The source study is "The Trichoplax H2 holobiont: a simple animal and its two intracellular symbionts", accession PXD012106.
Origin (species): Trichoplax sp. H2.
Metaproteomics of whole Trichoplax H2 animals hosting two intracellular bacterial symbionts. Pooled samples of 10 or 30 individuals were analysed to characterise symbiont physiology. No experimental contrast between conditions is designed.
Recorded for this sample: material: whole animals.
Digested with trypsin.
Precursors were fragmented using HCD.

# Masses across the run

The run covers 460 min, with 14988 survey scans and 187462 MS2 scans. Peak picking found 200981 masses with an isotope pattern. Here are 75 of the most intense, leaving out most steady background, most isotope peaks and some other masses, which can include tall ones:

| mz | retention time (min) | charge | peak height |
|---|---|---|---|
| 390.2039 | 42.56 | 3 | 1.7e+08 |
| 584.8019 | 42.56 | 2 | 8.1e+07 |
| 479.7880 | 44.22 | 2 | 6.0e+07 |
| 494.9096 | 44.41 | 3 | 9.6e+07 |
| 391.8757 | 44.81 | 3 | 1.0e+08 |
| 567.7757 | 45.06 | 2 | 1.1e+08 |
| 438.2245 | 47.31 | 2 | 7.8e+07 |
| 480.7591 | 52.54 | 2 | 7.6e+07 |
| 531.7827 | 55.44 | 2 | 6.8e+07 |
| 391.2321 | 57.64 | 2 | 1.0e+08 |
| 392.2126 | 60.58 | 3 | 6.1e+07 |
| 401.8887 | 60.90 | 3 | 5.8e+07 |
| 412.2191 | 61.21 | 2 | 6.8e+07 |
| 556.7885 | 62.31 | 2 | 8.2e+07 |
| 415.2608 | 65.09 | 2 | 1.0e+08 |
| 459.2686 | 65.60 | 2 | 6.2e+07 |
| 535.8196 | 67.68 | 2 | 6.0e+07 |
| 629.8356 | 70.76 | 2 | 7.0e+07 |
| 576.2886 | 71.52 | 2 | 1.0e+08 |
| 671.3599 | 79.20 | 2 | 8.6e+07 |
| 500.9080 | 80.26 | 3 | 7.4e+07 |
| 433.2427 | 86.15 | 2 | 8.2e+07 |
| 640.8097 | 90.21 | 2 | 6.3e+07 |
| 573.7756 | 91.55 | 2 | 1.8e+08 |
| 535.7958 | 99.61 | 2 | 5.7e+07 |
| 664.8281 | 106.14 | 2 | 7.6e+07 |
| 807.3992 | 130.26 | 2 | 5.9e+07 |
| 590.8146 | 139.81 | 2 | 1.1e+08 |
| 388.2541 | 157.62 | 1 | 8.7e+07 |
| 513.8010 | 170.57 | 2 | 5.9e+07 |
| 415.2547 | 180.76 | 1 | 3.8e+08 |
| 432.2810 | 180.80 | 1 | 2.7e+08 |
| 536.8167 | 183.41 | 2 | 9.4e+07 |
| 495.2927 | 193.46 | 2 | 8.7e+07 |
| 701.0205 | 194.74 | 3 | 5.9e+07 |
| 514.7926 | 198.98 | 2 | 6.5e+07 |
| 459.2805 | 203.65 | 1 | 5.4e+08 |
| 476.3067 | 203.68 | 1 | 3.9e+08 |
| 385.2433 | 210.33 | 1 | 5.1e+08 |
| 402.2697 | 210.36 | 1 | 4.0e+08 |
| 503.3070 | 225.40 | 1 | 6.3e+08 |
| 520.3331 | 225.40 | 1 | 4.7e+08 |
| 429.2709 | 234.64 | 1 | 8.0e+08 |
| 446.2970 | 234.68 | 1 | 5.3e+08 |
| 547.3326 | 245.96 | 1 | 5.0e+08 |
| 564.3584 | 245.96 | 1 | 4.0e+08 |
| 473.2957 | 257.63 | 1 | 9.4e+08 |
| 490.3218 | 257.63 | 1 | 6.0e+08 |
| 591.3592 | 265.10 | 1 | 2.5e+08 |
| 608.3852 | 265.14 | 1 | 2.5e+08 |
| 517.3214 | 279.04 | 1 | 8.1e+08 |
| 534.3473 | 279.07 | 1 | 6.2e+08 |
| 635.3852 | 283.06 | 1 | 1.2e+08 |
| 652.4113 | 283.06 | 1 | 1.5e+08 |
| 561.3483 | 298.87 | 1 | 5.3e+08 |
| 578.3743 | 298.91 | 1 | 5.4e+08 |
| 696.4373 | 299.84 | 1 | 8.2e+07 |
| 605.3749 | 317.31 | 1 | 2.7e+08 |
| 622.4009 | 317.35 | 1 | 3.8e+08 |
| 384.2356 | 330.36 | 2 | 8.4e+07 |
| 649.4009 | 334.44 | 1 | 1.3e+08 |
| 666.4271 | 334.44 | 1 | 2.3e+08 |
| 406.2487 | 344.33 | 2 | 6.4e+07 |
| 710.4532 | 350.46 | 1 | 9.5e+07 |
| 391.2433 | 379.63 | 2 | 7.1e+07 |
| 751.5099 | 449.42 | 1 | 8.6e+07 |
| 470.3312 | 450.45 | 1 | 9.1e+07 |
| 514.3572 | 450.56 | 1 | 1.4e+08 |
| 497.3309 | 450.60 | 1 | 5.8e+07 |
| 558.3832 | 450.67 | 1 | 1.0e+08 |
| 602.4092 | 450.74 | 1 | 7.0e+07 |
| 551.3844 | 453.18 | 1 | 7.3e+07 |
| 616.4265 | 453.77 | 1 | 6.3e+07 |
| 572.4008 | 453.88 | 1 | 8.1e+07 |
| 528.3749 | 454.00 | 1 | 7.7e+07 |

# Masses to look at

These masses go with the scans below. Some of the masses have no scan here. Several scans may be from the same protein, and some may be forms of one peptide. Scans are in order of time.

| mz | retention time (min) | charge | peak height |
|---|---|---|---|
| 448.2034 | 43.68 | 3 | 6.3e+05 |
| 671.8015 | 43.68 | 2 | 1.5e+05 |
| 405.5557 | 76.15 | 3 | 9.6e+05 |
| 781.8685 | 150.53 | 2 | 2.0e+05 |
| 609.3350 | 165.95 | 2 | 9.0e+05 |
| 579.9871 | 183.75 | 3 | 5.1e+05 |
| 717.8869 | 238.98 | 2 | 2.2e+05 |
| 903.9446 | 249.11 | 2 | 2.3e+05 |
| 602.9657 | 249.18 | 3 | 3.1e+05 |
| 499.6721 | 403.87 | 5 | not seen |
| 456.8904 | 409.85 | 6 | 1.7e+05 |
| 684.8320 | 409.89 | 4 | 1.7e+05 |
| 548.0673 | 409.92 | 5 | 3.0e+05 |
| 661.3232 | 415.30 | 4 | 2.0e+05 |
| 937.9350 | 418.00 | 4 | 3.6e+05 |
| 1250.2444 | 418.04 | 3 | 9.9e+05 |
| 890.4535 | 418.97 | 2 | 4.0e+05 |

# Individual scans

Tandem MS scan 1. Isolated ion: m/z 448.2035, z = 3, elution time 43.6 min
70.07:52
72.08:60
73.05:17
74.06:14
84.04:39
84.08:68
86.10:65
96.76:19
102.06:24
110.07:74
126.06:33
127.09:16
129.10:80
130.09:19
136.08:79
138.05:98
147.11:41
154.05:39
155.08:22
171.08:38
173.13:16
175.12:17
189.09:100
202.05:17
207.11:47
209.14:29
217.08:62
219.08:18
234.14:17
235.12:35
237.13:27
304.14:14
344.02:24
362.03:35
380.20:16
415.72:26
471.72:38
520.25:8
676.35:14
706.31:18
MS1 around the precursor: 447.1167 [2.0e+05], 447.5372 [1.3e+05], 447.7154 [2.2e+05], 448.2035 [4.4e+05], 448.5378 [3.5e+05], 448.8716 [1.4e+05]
Interpreted peaks: 175.12 [y1 +R] | 706.31 [y5] | 471.72 [y7 2+ +HV] | 520.25 [y8 2+ +P] | 217.08 [b2 +SE] | 189.09 [a2] | 70.07 [imm(P)] | 72.08 [imm(V)] | 84.04 [imm(E-H2O)] | 102.06 [imm(E)] | 110.07 [imm(H)]
Candidates, best first:
1. SESPHVHC(+57.02)SFR	99%

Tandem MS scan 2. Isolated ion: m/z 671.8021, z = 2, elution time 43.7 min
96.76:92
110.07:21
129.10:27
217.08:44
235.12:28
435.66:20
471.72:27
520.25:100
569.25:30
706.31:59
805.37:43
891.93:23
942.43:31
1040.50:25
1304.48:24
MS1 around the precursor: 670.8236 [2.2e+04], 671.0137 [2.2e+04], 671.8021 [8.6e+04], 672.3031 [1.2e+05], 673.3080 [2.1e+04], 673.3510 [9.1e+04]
Same neutral mass as scan 1, in a different charge state and at about the same time. Recurring here: that scan's b2, y5, y7 2+ and y8 2+.
Interpreted peaks: 569.25 [y4] | 706.31 [y5 +H] | 805.37 [y6 +V] | 942.43 [y7 +H] | 471.72 [y7 2+] | 520.25 [y8 2+ +P] | 217.08 [b2 +SE] | 235.12 [int(PH)] | 110.07 [imm(H)]
Candidates, best first:
1. SESPHVHC(+57.02)SFR	99%

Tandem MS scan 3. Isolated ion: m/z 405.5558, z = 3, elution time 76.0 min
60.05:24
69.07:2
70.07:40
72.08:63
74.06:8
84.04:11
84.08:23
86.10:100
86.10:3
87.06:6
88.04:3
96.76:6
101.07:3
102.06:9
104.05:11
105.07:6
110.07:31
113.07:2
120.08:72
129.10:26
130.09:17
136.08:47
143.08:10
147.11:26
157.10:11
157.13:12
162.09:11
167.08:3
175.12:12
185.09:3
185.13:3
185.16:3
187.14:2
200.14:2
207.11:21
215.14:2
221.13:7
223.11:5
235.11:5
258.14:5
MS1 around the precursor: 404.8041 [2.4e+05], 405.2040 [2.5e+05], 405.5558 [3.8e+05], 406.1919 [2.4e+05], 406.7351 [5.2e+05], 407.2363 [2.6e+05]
Interpreted peaks: 147.11 [y1 +K] | 74.06 [y1 2+] | 187.14 [y3 2+ +LL] | 235.11 [b2 +FS] | 129.10 [y1-H2O] | 130.09 [y1-NH3] | 207.11 [a2] | 157.10 [int(SP-CO)] | 167.08 [int(SP-H2O)] | 185.09 [int(SP)] | 60.05 [imm(S)] | 70.07 [imm(P)] | 84.04 [imm(Q-NH3)] | 84.08 [imm(K-NH3)] | 86.10 [imm(L/I)] | 101.07 [imm(Q)] | 110.07 [imm(H)] | 120.08 [imm(F)]
Candidates, best first:
1. FSPSTHGQLLK	65%
2. other	35%

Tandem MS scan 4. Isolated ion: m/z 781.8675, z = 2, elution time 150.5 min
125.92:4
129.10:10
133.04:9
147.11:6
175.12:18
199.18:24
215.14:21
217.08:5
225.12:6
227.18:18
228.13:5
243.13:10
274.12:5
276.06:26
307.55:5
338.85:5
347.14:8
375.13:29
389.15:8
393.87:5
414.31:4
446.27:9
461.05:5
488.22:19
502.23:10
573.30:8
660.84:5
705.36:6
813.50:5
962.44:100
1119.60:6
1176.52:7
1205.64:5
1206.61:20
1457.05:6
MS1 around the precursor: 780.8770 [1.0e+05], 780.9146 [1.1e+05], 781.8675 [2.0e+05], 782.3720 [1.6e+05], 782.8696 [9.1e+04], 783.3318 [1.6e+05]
Interpreted peaks: 175.12 [y1 +R] | 446.27 [y4 +GTL] | 705.36 [y7 +SGD] | 962.44 [y9 +PC(+57.02)] | 1176.52 [y11 +DV] | 227.18 [b2 +IL] | 502.23 [b4 +C(+57.02)D] | 199.18 [a2] | 215.14 [int(TL)] | 274.12 [int(LC(+57.02))] | 276.06 [int(C(+57.02)D)] | 375.13 [int(C(+57.02)DV)] | 389.15 [int(LC(+57.02)D)] | 488.22 [int(LC(+57.02)DV)] | 133.04 [imm(C(cam))]
Candidates, best first:
1. ILC(+57.02)DVPC(+57.02)SGDGTLR	99%

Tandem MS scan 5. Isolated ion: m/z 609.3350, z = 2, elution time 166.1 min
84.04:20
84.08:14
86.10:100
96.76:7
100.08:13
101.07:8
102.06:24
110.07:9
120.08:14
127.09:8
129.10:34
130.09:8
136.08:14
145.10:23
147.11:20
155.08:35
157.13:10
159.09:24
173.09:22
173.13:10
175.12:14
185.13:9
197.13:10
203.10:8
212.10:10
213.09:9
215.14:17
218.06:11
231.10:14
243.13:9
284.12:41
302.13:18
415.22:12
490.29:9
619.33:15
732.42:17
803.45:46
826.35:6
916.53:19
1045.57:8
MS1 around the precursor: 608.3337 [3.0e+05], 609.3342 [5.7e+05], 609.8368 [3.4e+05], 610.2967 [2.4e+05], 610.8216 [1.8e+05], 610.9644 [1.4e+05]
Interpreted peaks: 147.11 [y1 +K] | 490.29 [y4 +TLE] | 619.33 [y5 +E] | 732.42 [y6 +L] | 803.45 [y7 +A] | 916.53 [y8 +I] | 1045.57 [y9 +E] | 173.09 [b2 +AT] | 302.13 [b3 +E] | 415.22 [b4 +I] | 129.10 [y1-H2O] | 130.09 [y1-NH3] | 155.08 [b2-H2O] | 284.12 [b3-H2O] | 145.10 [a2] | 157.13 [int(IA-CO)] | 185.13 [int(IA)] | 197.13 [int(TL-H2O)] | 203.10 [int(TE-CO)] | 213.09 [int(TE-H2O)] | 215.14 [int(TL)] | 231.10 [int(TE)] | 243.13 [int(EI)] | 84.04 [imm(E-H2O)] | 84.08 [imm(K-NH3)] | 86.10 [imm(L/I)] | 102.06 [imm(E)]
Candidates, best first:
1. ATEIALETLEK	99%

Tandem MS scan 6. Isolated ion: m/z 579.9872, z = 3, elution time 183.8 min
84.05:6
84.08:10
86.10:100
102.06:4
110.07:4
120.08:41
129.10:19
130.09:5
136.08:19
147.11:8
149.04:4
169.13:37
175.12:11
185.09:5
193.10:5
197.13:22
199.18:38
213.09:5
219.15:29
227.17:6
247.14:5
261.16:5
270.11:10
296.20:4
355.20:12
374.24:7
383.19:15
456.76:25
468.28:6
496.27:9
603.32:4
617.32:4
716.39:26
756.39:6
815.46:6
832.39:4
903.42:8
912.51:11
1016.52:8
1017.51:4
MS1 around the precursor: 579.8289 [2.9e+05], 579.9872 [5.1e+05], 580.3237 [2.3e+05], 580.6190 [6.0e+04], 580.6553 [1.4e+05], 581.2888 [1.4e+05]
Interpreted peaks: 175.12 [y1 +R] | 603.32 [y5] | 832.39 [y7 +ND] | 903.42 [y8 +A] | 756.39 [y14 2+] | 227.17 [b2 +II] | 496.27 [b5 +PDG] | 199.18 [a2] | 468.28 [a5] | 270.11 [int(PDG)] | 383.19 [int(IPDG)] | 84.08 [imm(K-NH3)] | 86.10 [imm(L/I)]
Candidates, best first:
1. IIPDGLIIANDADNKR	90%
Probably co-isolated: FVPVVQDLGGK, charge 2, m/z 579.83; its peaks: 147.11 [y1] | 247.14 [b2] | 261.16 [y3] | 374.24 [y4] | 617.32 [y6] | 716.39 [y7] | 815.46 [y8] | 912.51 [y9]

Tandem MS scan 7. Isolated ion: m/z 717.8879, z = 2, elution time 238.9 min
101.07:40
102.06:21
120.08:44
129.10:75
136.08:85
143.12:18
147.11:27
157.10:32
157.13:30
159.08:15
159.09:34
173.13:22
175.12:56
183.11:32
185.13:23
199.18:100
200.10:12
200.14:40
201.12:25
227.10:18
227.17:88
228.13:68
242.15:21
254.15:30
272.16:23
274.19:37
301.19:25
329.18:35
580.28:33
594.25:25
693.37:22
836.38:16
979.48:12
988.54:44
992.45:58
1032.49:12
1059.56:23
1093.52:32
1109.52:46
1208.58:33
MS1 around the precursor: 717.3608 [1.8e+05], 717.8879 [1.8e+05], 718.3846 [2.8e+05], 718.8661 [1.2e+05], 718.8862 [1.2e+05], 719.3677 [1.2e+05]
Interpreted peaks: 175.12 [y1 +R] | 580.28 [y5] | 693.37 [y6 +L] | 1109.52 [y10] | 1208.58 [y11 +V] | 227.17 [b2 +LL] | 199.18 [a2] | 242.15 [int(ALG)] | 102.06 [imm(E)] | 120.08 [imm(F)]
Candidates, best first:
1. LLVDETALGNFSR	90%

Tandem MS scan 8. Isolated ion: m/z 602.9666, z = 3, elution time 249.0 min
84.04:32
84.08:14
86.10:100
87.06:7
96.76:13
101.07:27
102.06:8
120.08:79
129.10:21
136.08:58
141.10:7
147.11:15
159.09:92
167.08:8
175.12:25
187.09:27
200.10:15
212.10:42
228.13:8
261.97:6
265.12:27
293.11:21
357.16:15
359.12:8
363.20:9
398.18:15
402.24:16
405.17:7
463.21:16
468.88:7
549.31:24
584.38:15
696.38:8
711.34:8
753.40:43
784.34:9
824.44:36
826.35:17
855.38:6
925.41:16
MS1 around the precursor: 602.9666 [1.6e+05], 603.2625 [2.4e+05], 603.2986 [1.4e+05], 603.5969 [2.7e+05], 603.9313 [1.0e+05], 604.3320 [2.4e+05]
Interpreted peaks: 175.12 [y1 +R] | 402.24 [y4 +GLG] | 549.31 [y5 +F] | 696.38 [y6 +F] | 753.40 [y7 +G] | 824.44 [y8 +A] | 293.11 [b2 +YE] | 784.34 [b7] | 265.12 [a2] | 200.10 [int(AQ)] | 228.13 [int(GLG)] | 363.20 [int(PPPA)] | 84.04 [imm(E-H2O)] | 86.10 [imm(L/I)] | 101.07 [imm(Q)] | 102.06 [imm(E)] | 120.08 [imm(F)] | 136.08 [imm(Y)]
Candidates, best first:
1. YEEPPPAAQAGFFGLGR	99%

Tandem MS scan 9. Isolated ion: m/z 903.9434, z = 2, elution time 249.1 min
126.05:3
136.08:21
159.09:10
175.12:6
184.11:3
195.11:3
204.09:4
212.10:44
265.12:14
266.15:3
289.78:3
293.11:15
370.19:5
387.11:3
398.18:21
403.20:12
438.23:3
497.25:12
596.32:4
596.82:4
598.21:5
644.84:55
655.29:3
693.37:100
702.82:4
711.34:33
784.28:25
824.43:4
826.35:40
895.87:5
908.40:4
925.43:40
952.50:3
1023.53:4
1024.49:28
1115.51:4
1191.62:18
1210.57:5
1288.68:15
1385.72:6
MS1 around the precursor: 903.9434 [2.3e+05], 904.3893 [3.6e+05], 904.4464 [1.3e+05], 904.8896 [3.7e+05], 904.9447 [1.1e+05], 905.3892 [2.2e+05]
Same neutral mass as scan 8, at another charge and at about the same time. The peaks in common include scan 8's b2, y1 and y8.
Interpreted peaks: 175.12 [y1 +R] | 824.43 [y8] | 952.50 [y9 +Q] | 1023.53 [y10 +A] | 1191.62 [y12 +PA] | 596.32 [y12 2+] | 1288.68 [y13 +P] | 644.84 [y13 2+] | 1385.72 [y14 +P] | 693.37 [y14 2+] | 293.11 [b2 +YE] | 265.12 [a2] | 195.11 [int(PP)] | 266.15 [int(PPA)] | 136.08 [imm(Y)] | 596.82 [y12 2+ 13C]
Candidates, best first:
1. YEEPPPAAQAGFFGLGR	99%

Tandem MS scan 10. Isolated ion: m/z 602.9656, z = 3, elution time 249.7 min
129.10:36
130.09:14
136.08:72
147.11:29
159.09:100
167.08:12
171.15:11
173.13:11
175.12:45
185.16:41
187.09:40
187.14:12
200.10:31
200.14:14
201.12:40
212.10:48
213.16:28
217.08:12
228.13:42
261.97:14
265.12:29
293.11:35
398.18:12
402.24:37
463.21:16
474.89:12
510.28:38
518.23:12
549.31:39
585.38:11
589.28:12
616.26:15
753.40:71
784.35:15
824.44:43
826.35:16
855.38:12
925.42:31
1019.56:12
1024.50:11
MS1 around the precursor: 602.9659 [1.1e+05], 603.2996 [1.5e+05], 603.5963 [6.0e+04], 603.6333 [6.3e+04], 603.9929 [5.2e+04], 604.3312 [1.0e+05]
The same neutral mass as scan 9, in a different charge state. Shared peaks include scan 9's b2, y1 and y8.
Interpreted peaks: 175.12 [y1 +R] | 402.24 [y4 +GLG] | 549.31 [y5 +F] | 753.40 [y7 +GF] | 824.44 [y8 +A] | 293.11 [b2 +YE] | 616.26 [b5 +EPP] | 784.35 [b7 +PA] | 855.38 [b8 +A] | 265.12 [a2] | 228.13 [int(GLG)] | 136.08 [imm(Y)]
Candidates, best first:
1. YEEPPPAAQAGFFGLGR	99%

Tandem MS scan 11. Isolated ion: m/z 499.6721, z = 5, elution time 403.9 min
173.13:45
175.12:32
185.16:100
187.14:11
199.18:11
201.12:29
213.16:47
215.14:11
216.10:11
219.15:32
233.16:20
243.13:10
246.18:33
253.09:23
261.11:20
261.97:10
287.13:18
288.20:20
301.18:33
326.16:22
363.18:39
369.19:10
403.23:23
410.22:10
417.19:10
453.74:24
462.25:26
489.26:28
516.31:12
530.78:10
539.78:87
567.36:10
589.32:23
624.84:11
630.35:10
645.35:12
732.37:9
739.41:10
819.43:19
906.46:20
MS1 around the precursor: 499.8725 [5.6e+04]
Interpreted peaks: 246.18 [y2 +VK] | 567.36 [y5 +AHL] | 410.22 [y7 2+ +HD] | 906.46 [y8 +S] | 453.74 [y8 2+] | 489.26 [y9 2+ +A] | 539.78 [y10 2+ +T] | 589.32 [y11 2+ +V] | 624.84 [y12 2+ +A] | 732.37 [y14 2+ +TN] | 213.16 [b2 +VL] | 530.78 [y10-H2O 2+] | 185.16 [a2] | 173.13 [int(VT-CO)] | 187.14 [int(TI-CO)] | 201.12 [int(VT)] | 215.14 [int(TI)] | 216.10 [int(TN)] | 253.09 [int(HD)] | 287.13 [int(TNA)]
Candidates, best first:
1. VLFVDKDTITNAVTASHDAHLVK	90%

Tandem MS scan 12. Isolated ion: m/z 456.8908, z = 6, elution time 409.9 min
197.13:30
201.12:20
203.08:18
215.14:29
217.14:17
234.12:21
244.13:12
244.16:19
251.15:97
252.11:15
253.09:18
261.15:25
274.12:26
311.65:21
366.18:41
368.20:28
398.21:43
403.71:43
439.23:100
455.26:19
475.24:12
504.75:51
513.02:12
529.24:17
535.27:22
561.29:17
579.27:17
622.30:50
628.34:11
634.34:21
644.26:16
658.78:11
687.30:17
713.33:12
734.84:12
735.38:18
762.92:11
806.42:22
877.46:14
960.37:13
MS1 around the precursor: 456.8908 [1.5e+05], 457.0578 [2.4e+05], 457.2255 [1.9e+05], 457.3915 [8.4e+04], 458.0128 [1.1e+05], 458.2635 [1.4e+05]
Interpreted peaks: 261.15 [y2 +NK] | 398.21 [y3 +H] | 535.27 [y4 +H] | 622.30 [y5 +S] | 311.65 [y5 2+] | 735.38 [y6 +L] | 368.20 [y6 2+] | 806.42 [y7 +A] | 403.71 [y7 2+] | 877.46 [y8 +A] | 439.23 [y8 2+] | 504.75 [y9 2+ +M] | 561.29 [y10 2+ +I] | 251.15 [b2 +LH] | 366.18 [b3 +D] | 529.24 [b4 +Y] | 644.26 [b5 +D] | 960.37 [b8 +DNS] | 658.78 [b11 2+ +KLD] | 687.30 [b12 2+ +G] | 244.13 [y2-NH3] | 734.84 [b13-H2O 2+] | 201.12 [int(LS)] | 203.08 [int(MA)] | 252.11 [int(HN)] | 253.09 [int(HD)] | 274.12 [int(MAA)] | 475.24 [int(LSHH)]
Candidates, best first:
1. LHDYDDNSKLDGLEIMAALSHHNK	99%

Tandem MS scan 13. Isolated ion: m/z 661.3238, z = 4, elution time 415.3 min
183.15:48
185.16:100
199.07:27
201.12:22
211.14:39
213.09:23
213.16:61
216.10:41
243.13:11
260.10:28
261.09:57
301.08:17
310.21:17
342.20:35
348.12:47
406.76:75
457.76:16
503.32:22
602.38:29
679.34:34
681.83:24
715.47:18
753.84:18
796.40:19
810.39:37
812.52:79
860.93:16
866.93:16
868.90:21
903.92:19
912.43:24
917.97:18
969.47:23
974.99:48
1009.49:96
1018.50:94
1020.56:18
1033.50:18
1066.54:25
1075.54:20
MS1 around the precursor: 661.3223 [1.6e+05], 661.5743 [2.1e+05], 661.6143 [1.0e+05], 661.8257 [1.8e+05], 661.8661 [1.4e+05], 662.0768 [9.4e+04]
Interpreted peaks: 213.16 [b2 +VL] | 342.20 [b3 +E] | 1020.56 [b9] | 796.40 [b13 2+] | 860.93 [b14 2+ +E] | 974.99 [b16 2+ +ID] | 1018.50 [b17 2+ +S] | 679.34 [b17 3+] | 260.10 [y2-H2O] | 261.09 [y2-NH3] | 348.12 [y3-NH3] | 1009.49 [b17-H2O 2+] | 1066.54 [b18-NH3 2+] | 185.16 [a2] | 201.12 [int(VT)] | 216.10 [int(SQ)] | 243.13 [int(LE)]
Candidates, best first:
1. VLEVTHLIDHYRDEIDSIESQM	90%

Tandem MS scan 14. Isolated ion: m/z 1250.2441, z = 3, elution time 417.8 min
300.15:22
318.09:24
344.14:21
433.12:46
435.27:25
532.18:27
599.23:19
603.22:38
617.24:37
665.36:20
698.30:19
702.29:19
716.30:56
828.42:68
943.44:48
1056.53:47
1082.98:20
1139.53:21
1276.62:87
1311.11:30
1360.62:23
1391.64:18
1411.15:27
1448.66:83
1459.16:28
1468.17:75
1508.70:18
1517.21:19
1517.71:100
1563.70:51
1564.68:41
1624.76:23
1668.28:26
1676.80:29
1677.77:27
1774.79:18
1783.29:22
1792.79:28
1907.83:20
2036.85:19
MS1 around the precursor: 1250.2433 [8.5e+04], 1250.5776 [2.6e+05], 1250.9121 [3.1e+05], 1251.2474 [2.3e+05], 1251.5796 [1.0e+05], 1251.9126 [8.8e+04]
Interpreted peaks: 435.27 [y3 +FLR] | 665.36 [y5 +TE] | 828.42 [y6 +Y] | 943.44 [y7 +D] | 1056.53 [y8 +L] | 1276.62 [y10 +GY] | 1391.64 [y11 +D] | 1448.66 [y12 +G] | 1563.70 [y13 +D] | 1517.21 [y26 2+] | 300.15 [b3 +AID] | 617.24 [b6 +DSD] | 716.30 [b7 +V] | 1774.79 [y15-NH3] | 1459.16 [y25-NH3 2+] | 1508.70 [y26-NH3 2+] | 599.23 [b6-H2O] | 698.30 [b7-H2O] | 318.09 [int(DDS)] | 344.14 [int(IDD)] | 433.12 [int(DDSD)]
Candidates, best first:
1. AIDDSDVVNTVDEVLKEDDLDGDGYLDYTEFLR	90%

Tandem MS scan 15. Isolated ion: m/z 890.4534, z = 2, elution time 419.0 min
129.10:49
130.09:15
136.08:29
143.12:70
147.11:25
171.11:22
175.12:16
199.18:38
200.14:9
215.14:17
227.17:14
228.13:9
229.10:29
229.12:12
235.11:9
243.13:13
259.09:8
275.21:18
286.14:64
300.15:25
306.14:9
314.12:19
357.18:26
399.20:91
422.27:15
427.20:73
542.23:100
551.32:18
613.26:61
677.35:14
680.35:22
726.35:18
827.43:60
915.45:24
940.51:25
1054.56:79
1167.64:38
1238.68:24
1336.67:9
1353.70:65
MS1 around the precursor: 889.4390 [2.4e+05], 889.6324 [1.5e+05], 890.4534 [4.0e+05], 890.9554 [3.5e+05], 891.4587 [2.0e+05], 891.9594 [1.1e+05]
Interpreted peaks: 147.11 [y1 +K] | 275.21 [y2 +K] | 422.27 [y3 +F] | 551.32 [y4 +E] | 680.35 [y5 +E] | 827.43 [y6 +F] | 940.51 [y7 +I] | 1054.56 [y8 +N] | 1167.64 [y9 +I] | 1238.68 [y10 +A] | 1353.70 [y11 +D] | 677.35 [y11 2+] | 314.12 [b3 +C(+39.99)IG] | 427.20 [b4 +I] | 542.23 [b5 +D] | 613.26 [b6 +A] | 726.35 [b7 +I] | 129.10 [y1-H2O] | 130.09 [y1-NH3] | 1336.67 [y11-NH3] | 229.10 [a2] | 399.20 [a4] | 143.12 [int(IG-CO)] | 171.11 [int(IG)] | 200.14 [int(IN-CO)] | 228.13 [int(IN)] | 229.12 [int(ID)] | 259.09 [int(EE)] | 286.14 [int(GID)] | 300.15 [int(IDA)] | 357.18 [int(GIDA)]
Candidates, best first:
1. C(+39.99)IGIDAINIFEEFKK	70%
2. other	30%

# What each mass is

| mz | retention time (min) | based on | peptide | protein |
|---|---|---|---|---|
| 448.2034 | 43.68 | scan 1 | SESPHVHC(+57.02)SFR | tRNA (cytosine(34)-C(5))-methyltransferase (B3RJG2) |
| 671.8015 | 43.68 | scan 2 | SESPHVHC(+57.02)SFR | tRNA (cytosine(34)-C(5))-methyltransferase (B3RJG2) |
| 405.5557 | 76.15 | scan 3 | FSPSTHGQLLK (uncertain) | tRNA (cytosine(34)-C(5))-methyltransferase (B3RJG2), if the peptide is right |
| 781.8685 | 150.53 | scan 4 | ILC(+57.02)DVPC(+57.02)SGDGTLR | tRNA (cytosine(34)-C(5))-methyltransferase (B3RJG2) |
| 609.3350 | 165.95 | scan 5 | ATEIALETLEK | Dynein regulatory complex subunit 3 (B3RMW3) |
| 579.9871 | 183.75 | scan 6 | IIPDGLIIANDADNKR | tRNA (cytosine(34)-C(5))-methyltransferase (B3RJG2) |
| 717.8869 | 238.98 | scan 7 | LLVDETALGNFSR | tRNA (cytosine(34)-C(5))-methyltransferase (B3RJG2) |
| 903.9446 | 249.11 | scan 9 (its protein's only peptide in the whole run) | YEEPPPAAQAGFFGLGR | UBX domain-containing protein 4 (B3RQ85) (rests on one peptide) |
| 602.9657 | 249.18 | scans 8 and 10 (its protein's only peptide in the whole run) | YEEPPPAAQAGFFGLGR | UBX domain-containing protein 4 (B3RQ85) (rests on one peptide) |
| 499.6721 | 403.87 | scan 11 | VLFVDKDTITNAVTASHDAHLVK | Dynein regulatory complex subunit 3 (B3RMW3) |
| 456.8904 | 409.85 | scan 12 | LHDYDDNSKLDGLEIMAALSHHNK | EF-hand domain-containing protein (B3S581) |
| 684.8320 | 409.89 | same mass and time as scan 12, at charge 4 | LHDYDDNSKLDGLEIMAALSHHNK | EF-hand domain-containing protein (B3S581) |
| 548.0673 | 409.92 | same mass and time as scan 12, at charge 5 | LHDYDDNSKLDGLEIMAALSHHNK | EF-hand domain-containing protein (B3S581) |
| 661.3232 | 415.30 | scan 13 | VLEVTHLIDHYRDEIDSIESQM | Dynein regulatory complex subunit 3 (B3RMW3) |
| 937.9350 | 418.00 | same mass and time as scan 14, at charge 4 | AIDDSDVVNTVDEVLKEDDLDGDGYLDYTEFLR | EF-hand domain-containing protein (B3S581) |
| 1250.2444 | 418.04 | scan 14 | AIDDSDVVNTVDEVLKEDDLDGDGYLDYTEFLR | EF-hand domain-containing protein (B3S581) |
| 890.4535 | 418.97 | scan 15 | C(+39.99)IGIDAINIFEEFKK (uncertain) | Dynein regulatory complex subunit 3 (B3RMW3), if the peptide is right |

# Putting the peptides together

- Scans 1, 2, 4, 6 and 7: 4 peptides of tRNA (cytosine(34)-C(5))-methyltransferase (TRIADDRAFT_19981, B3RJG2, Trichoplax adhaerens). These scans cover residues 132-144, 189-204, 251-264 and 556-566 of its 704 residues. Scan 3 may belong here too.
- Scans 5, 11 and 13: 3 peptides of Dynein regulatory complex subunit 3 (TRIADDRAFT_20807, B3RMW3, Trichoplax adhaerens). These scans cover residues 409-419, 435-457 and 492-513 of its 513 residues. Scan 15 may belong here too.
- Scans 12 and 14: 2 peptides of EF-hand domain-containing protein (TRIADDRAFT_59230, B3S581, Trichoplax adhaerens). These scans cover residues 66-89 and 94-126 of its 134 residues.